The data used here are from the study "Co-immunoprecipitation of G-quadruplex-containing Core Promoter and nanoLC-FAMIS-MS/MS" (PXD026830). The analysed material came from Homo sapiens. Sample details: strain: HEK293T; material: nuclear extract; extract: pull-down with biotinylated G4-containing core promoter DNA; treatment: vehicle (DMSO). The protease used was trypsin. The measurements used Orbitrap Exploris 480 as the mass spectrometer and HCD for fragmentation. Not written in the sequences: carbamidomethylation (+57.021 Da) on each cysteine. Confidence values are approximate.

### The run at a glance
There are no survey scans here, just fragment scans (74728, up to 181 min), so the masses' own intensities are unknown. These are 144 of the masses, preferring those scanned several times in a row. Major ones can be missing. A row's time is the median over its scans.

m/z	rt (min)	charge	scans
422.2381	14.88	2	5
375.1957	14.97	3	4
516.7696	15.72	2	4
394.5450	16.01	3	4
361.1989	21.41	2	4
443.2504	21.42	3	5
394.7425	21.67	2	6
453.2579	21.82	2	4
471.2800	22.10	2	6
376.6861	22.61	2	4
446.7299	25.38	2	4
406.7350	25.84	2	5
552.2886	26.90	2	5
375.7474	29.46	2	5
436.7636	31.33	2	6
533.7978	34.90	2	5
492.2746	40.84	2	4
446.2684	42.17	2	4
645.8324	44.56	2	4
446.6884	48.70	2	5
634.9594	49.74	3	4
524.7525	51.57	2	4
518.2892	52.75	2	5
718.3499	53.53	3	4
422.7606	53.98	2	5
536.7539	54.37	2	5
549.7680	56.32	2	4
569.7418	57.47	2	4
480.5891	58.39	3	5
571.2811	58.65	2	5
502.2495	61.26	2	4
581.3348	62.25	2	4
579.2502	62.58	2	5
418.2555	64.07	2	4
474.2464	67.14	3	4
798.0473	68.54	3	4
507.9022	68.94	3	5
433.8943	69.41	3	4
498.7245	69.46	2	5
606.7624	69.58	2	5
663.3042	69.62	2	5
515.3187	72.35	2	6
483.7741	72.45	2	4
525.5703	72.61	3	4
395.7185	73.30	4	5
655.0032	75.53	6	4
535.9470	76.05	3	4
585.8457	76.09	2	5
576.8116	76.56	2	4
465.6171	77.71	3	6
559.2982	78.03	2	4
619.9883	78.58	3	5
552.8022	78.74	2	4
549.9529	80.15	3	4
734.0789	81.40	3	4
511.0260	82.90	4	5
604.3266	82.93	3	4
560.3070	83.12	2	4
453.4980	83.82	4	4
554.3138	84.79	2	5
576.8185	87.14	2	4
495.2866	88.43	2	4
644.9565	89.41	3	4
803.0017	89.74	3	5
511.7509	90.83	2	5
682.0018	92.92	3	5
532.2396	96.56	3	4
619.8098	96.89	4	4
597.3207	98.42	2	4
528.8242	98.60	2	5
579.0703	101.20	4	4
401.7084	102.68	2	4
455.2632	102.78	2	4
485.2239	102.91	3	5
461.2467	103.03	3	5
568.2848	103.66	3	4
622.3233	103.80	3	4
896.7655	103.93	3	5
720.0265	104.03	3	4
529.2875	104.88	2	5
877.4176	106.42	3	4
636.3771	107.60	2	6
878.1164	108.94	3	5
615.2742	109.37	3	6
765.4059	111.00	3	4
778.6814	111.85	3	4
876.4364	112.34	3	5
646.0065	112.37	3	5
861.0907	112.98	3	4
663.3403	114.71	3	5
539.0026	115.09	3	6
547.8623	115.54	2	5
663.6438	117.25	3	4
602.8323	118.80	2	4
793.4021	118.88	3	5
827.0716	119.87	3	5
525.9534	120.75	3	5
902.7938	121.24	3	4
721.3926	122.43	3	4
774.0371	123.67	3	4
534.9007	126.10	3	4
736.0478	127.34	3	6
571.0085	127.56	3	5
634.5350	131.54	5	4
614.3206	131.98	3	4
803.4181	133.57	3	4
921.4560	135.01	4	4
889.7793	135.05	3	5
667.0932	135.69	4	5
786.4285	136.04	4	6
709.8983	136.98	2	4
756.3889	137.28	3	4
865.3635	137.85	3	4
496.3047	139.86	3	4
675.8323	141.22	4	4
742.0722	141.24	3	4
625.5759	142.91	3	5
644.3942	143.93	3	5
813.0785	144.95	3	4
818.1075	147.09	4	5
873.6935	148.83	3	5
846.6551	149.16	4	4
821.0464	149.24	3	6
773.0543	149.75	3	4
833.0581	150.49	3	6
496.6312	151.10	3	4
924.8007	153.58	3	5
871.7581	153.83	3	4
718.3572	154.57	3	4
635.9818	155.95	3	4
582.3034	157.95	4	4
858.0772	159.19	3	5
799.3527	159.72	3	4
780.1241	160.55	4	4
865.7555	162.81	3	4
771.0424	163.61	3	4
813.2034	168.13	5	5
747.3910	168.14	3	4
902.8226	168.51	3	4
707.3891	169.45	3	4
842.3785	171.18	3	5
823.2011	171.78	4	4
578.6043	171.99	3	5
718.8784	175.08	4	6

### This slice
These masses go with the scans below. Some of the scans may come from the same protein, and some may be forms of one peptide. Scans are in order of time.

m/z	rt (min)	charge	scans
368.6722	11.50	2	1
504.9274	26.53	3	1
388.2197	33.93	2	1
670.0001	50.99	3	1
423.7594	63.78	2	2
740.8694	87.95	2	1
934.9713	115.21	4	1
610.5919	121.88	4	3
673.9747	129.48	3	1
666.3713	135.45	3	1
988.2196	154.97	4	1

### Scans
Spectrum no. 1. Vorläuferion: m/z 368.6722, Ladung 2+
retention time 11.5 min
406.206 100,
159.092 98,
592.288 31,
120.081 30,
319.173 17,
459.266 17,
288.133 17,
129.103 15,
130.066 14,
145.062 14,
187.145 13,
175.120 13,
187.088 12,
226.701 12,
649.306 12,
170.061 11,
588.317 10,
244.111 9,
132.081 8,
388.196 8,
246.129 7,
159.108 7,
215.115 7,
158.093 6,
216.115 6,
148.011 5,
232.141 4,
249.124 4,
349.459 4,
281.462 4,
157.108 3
Rank 1: SGWSSGR
Confidence: almost certain
Protein: ATP-dependent RNA helicase DDX50 (DDX50, Q9BQ39)
Assigned peaks:
145.062 → b2
157.108 → y1-18
158.093 → y1-17
159.092 → immonium W
175.120 → y1
215.115 → y2-17
216.115 → int. GW-28
232.141 → y2
244.111 → int. GW
288.133 → y5-17^2
319.173 → y3
388.196 → y4-18
406.206 → y4
592.288 → y5
649.306 → y6

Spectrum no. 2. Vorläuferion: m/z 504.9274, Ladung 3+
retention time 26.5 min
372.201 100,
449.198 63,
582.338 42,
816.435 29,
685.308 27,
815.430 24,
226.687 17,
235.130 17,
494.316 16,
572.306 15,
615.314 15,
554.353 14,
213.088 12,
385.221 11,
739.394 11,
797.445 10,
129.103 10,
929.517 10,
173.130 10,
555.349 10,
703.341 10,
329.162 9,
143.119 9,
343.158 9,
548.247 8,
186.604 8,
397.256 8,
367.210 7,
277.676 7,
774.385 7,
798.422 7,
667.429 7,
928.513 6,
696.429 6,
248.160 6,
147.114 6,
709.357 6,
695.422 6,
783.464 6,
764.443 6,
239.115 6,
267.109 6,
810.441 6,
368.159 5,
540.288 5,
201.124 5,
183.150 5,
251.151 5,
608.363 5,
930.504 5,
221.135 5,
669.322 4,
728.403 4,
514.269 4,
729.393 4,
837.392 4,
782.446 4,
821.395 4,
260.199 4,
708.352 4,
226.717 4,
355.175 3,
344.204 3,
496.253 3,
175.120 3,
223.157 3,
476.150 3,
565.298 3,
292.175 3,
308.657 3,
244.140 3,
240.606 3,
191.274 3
Rank 1: KNVTEMAMNPHIK
Confidence: highly likely
Protein: ATP-dependent RNA helicase DDX50 (DDX50, Q9BQ39)
Assigned peaks:
129.103 → y1-18
147.114 → y1
260.199 → y2
397.256 → y3
494.316 → y4
572.306 → b5
608.363 → y5
703.341 → b6
739.394 → y6
774.385 → b7
810.441 → y7

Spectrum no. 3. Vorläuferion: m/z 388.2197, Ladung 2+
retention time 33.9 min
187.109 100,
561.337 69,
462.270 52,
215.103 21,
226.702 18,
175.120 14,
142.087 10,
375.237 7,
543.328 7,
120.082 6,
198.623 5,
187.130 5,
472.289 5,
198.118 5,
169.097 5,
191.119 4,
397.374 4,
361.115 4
Rank 1: DVVSSLR
Confidence: almost certain
Protein: Suppressor of SWI4 1 homolog (PPAN, Q9NQ55)
Assigned peaks:
175.120 → y1
187.109 → a2
215.103 → b2
375.237 → y3
462.270 → y4
543.328 → y5-18
561.337 → y5

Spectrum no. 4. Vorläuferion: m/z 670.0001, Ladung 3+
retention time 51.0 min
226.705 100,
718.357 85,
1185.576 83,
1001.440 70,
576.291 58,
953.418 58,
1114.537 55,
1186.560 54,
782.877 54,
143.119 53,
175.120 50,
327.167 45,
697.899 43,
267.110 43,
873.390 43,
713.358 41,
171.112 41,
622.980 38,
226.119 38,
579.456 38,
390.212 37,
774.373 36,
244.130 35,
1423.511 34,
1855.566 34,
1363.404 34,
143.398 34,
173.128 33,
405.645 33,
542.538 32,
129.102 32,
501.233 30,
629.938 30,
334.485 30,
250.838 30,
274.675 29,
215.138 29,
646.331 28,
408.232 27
Rank 1: AATTVEHLAIQCHWSQR
Confidence: almost certain
Protein: ATP-dependent RNA helicase DDX50 (DDX50, Q9BQ39)
Assigned peaks:
175.120 → y1
226.119 → b3-18
244.130 → b3
267.110 → int. EH
327.167 → b4-18
390.212 → y3
501.233 → y7^2
576.291 → y4
713.358 → y5
718.357 → y11^2
774.373 → y12-17^2
782.877 → y12^2
873.390 → y6
1001.440 → y7
1114.537 → y8
1185.576 → y9

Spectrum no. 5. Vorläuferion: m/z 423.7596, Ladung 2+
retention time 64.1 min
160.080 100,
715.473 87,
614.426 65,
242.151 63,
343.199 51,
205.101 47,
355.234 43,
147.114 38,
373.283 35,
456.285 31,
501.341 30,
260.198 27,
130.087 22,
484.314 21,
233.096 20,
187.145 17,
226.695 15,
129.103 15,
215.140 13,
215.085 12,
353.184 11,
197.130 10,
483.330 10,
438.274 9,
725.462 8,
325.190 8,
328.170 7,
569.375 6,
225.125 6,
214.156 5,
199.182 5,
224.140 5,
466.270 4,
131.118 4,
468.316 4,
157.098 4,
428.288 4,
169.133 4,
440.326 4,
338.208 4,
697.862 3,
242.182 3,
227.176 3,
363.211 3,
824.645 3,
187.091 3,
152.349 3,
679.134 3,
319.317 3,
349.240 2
Rank 1: MTLQLIK
Confidence: almost certain
Protein: Suppressor of SWI4 1 homolog (PPAN, Q9NQ55)
Assigned peaks:
129.103 → y1-18
130.087 → y1-17
147.114 → y1
187.145 → int. TL-28
197.130 → int. TL-18
199.182 → int. LI-28
205.101 → a2
214.156 → int. LQ-28
215.085 → b2-18
215.140 → int. TL
227.176 → int. LI
233.096 → b2
242.151 → int. LQ
260.198 → y2
325.190 → int. TLQ-18
328.170 → b3-18
343.199 → int. TLQ
355.234 → int. LQL
373.283 → y3
456.285 → int. TLQL
468.316 → int. LQLI
483.330 → y4-18
484.314 → y4-17
501.341 → y4
614.426 → y5
715.473 → y6

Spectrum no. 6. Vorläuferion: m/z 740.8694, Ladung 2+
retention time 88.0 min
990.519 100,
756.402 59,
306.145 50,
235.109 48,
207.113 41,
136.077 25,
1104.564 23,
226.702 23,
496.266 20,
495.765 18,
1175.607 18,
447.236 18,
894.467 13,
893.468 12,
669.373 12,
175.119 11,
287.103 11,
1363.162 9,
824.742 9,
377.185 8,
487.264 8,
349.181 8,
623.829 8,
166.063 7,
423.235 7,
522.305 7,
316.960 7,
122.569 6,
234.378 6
Rank 1: AYAANPHSFVFTR
Confidence: almost certain
Protein: Suppressor of SWI4 1 homolog (PPAN, Q9NQ55)
Assigned peaks:
136.077 → immonium Y
175.119 → y1
207.113 → a2
235.109 → b2
306.145 → b3
377.185 → b4
423.235 → y3
447.236 → y7^2
495.765 → y8^2
496.266 → y8^2 13C
522.305 → y4
623.829 → y11^2
669.373 → y5
756.402 → y6
893.468 → y7
894.467 → y7 13C
990.519 → y8
1104.564 → y9
1175.607 → y10

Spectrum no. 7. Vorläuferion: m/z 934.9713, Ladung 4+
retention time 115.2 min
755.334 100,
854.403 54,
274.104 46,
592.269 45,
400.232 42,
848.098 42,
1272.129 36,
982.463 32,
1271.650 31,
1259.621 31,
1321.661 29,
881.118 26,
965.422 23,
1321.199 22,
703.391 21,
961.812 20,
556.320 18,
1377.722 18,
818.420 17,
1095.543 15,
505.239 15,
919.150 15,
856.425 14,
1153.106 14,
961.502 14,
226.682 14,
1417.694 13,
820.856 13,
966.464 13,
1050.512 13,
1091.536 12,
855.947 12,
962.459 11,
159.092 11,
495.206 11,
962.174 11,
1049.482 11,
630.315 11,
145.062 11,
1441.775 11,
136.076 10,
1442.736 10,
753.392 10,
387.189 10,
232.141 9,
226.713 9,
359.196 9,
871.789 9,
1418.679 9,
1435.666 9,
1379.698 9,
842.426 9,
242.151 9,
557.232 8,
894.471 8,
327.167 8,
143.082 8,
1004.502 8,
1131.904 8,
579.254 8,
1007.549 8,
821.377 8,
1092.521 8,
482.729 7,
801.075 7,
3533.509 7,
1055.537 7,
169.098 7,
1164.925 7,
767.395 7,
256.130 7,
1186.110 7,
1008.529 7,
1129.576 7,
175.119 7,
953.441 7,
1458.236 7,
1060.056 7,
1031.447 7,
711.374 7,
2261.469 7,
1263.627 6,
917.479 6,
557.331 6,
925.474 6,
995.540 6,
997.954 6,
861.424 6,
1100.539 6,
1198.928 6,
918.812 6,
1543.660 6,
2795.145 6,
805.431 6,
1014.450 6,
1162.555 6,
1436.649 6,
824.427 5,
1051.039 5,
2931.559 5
Rank 1: AATTVEHLAIQCHWSQ[Deamidated]RPAVIGDVLQVYSGSEGR
Confidence: more likely than not
Lower-ranked matches: AATTVEHLAIQ[Deamidated]CHWSQRPAVIGDVLQVYSGSEGR (less likely)
Protein: ATP-dependent RNA helicase DDX50 (DDX50, Q9BQ39), if the peptide is right
Assigned peaks, assuming the first:
136.076 → immonium Y
143.082 → b2
159.092 → immonium W
175.119 → y1
232.141 → y2
274.104 → int. GSE
327.167 → b4-18
482.729 → y9-18^2
505.239 → y5
592.269 → y6
755.334 → y7
805.431 → b8-18
854.403 → y8
894.471 → b9
919.150 → b25^3
961.812 → b26^3
965.422 → y9-17
982.463 → y9
1007.549 → b10
1051.039 → y20-18^2
1055.537 → y28^3
1060.056 → y20^2
1095.543 → y10
1129.576 → b20^2
1186.110 → b21^2
1198.928 → y32^3
1263.627 → b23-17^2
1272.129 → b23^2
1321.661 → b24^2

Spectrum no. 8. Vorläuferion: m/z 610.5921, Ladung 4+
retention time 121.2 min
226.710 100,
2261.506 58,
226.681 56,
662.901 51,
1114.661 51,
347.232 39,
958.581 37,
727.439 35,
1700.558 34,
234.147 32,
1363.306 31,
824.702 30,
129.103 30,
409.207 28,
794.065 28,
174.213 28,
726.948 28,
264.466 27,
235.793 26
Rank 1: NSLKDCVAVAGPLGVTHFLILSK
Confidence: about even
Protein: Suppressor of SWI4 1 homolog (PPAN, Q9NQ55), if the peptide is right
Assigned peaks:
129.103 → y1-18
234.147 → y2
347.232 → y3
409.207 → b7^2
662.901 → y12^2
726.948 → y14^2
958.581 → y8
1114.661 → y10

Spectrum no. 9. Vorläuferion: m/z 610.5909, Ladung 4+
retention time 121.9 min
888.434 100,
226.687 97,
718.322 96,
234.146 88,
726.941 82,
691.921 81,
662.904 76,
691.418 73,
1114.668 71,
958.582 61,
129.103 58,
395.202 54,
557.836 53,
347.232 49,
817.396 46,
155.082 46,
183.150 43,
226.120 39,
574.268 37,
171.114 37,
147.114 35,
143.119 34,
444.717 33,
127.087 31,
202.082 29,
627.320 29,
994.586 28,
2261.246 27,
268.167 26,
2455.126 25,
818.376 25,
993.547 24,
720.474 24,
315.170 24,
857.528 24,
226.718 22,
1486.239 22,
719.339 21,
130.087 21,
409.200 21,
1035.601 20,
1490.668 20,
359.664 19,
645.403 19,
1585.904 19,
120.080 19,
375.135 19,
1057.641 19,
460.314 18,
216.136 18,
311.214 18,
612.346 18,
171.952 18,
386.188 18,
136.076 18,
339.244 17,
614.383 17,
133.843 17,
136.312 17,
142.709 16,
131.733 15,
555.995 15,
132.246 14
Rank 1: NSLKDCVAVAGPLGVTHFLILSK
Confidence: almost certain
Protein: Suppressor of SWI4 1 homolog (PPAN, Q9NQ55)
Assigned peaks:
120.080 → immonium F
127.087 → int. GP-28
129.103 → y1-18
130.087 → y1-17
143.119 → int. VA-28
147.114 → y1
155.082 → int. GP
171.114 → int. VA
202.082 → b2
216.136 → y2-18
226.120 → int. AGP
234.146 → y2
268.167 → int. GPL
315.170 → b3
347.232 → y3
359.664 → b6^2
375.135 → int. DCV
386.188 → int. THF
409.200 → b7^2
444.717 → b8^2
460.314 → y4
557.836 → y10^2
614.383 → y11^2
662.904 → y12^2
691.418 → y13^2
691.921 → y13^2 13C
718.322 → b6
720.474 → y6
726.941 → y14^2
817.396 → b7
857.528 → y7
888.434 → b8
958.582 → y8
1057.641 → y9
1114.668 → y10

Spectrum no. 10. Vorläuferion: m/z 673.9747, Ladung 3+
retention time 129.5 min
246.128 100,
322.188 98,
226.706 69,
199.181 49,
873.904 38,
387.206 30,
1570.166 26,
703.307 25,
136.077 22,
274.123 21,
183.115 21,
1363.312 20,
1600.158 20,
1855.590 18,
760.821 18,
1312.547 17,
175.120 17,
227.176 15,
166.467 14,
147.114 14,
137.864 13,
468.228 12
Rank 1: CLLIDYNPDSQELDFR, carrying a sodium ion in place of a proton (+21.982 Da) at an undetermined site
Confidence: about even
Protein: Suppressor of SWI4 1 homolog (PPAN, Q9NQ55), if the peptide is right
Assigned peaks:
136.077 → immonium Y
175.120 → y1
199.181 → int. LL-28
227.176 → int. LL
246.128 → a2
274.123 → b2
322.188 → y2
387.206 → b3
703.307 → y11^2
760.821 → y12^2
873.904 → y14^2

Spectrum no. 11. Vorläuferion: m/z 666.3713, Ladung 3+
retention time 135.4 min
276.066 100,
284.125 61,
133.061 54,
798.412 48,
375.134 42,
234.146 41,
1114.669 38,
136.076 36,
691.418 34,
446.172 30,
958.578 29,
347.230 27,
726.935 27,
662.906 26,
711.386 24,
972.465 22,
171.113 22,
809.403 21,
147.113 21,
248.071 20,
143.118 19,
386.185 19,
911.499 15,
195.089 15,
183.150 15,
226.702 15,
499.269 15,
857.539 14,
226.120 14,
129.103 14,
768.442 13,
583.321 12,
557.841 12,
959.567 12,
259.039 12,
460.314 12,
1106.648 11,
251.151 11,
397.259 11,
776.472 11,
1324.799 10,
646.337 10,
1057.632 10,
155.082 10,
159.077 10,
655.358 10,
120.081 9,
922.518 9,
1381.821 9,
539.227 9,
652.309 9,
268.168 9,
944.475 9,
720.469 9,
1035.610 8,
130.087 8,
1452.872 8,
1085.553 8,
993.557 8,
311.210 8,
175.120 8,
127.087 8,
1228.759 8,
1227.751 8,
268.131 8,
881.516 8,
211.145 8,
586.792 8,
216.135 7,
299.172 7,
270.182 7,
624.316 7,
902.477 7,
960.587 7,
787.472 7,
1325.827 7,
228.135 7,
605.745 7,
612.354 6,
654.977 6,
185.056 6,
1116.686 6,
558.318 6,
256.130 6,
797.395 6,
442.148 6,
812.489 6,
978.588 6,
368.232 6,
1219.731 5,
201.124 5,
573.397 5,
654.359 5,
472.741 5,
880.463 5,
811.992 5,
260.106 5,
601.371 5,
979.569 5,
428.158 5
Relative to scan 9, the neutral mass is about 442.24 Da lighter. Shared peaks include scan 9's y7, y8, y9, y10, y10^2, y12^2, y13^2 and y14^2.
Rank 1: DCVAVAGPLGVTHFLILSK
Confidence: highly likely
Protein: Suppressor of SWI4 1 homolog (PPAN, Q9NQ55)
Assigned peaks:
120.081 → immonium F
127.087 → int. GP-28
129.103 → y1-18
130.087 → y1-17
143.118 → int. VA-28
147.113 → y1
155.082 → int. GP
171.113 → int. VA
183.150 → int. PL-28
201.124 → int. VT
211.145 → int. PL
216.135 → y2-18
226.120 → int. AGP
228.135 → int. VAG
234.146 → y2
248.071 → a2
260.106 → int. CV
268.168 → int. GPL
270.182 → int. VAV
276.066 → b2
299.172 → int. AVAG
347.230 → y3
375.134 → b3
386.185 → int. THF
428.158 → b4-18
446.172 → b4
460.314 → y4
499.269 → int. THFL
557.841 → y10^2
573.397 → y5
662.906 → y12^2
691.418 → y13^2
720.469 → y6
726.935 → y14^2
776.472 → y15^2
811.992 → y16^2
812.489 → y16^2 13C
857.539 → y7
958.578 → y8
1057.632 → y9
1114.669 → y10
1227.751 → y11
1228.759 → y11 13C
1324.799 → y12
1381.821 → y13
1452.872 → y14

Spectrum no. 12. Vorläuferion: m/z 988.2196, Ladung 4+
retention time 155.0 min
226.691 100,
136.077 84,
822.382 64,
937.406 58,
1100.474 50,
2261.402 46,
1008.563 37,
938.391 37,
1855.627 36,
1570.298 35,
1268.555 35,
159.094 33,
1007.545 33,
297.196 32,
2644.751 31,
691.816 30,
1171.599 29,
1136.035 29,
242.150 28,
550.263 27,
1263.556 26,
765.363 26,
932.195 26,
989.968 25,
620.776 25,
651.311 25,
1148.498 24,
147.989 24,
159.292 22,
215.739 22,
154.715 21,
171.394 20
Rank 1: LQAEWHDSDWILSVPAKLPEIEEYYDGNTSSNSR
Confidence: about even
Protein: ATP-dependent RNA helicase DDX50 (DDX50, Q9BQ39), if the peptide is right
Assigned peaks:
136.077 → immonium Y
159.094 → immonium W
242.150 → b2
297.196 → int. PAK
550.263 → y5
651.311 → y6
765.363 → b6
822.382 → y8
937.406 → y9
1100.474 → y10
1263.556 → y11
1268.555 → b10

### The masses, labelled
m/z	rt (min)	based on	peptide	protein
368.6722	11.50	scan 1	SGWSSGR	DDX50
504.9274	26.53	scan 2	KNVTEMAMNPHIK	DDX50
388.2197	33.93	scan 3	DVVSSLR	PPAN
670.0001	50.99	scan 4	AATTVEHLAIQCHWSQR	DDX50
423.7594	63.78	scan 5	MTLQLIK	PPAN
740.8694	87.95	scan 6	AYAANPHSFVFTR	PPAN
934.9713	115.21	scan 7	AATTVEHLAIQCHWSQ[Deamidated]RPAVIGDVLQVYSGSEGR (uncertain)	DDX50, if the peptide is right
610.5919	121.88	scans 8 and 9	NSLKDCVAVAGPLGVTHFLILSK	PPAN
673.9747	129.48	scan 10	CLLIDYNPDSQELDFR + a sodium ion in place of a proton (+21.982 Da) (site open) (only a guess)	PPAN, if the peptide is right
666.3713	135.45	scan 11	DCVAVAGPLGVTHFLILSK	PPAN
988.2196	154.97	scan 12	LQAEWHDSDWILSVPAKLPEIEEYYDGNTSSNSR (uncertain)	DDX50, if the peptide is right

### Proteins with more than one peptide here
- Scans 1, 2 and 4: 3 peptides of ATP-dependent RNA helicase DDX50 (DDX50, Q9BQ39). These scans cover residues 358-374, 400-412 and 680-686 of its 737 residues. Scans 7 and 12 may belong here too.
- Scans 3, 5, 6, 9 and 11: 5 peptides of Suppressor of SWI4 1 homolog (PPAN, Q9NQ55). These scans cover residues 24-36, 68-90, 120-126 and 279-285 of its 473 residues. Scans 8 and 10 may belong here too.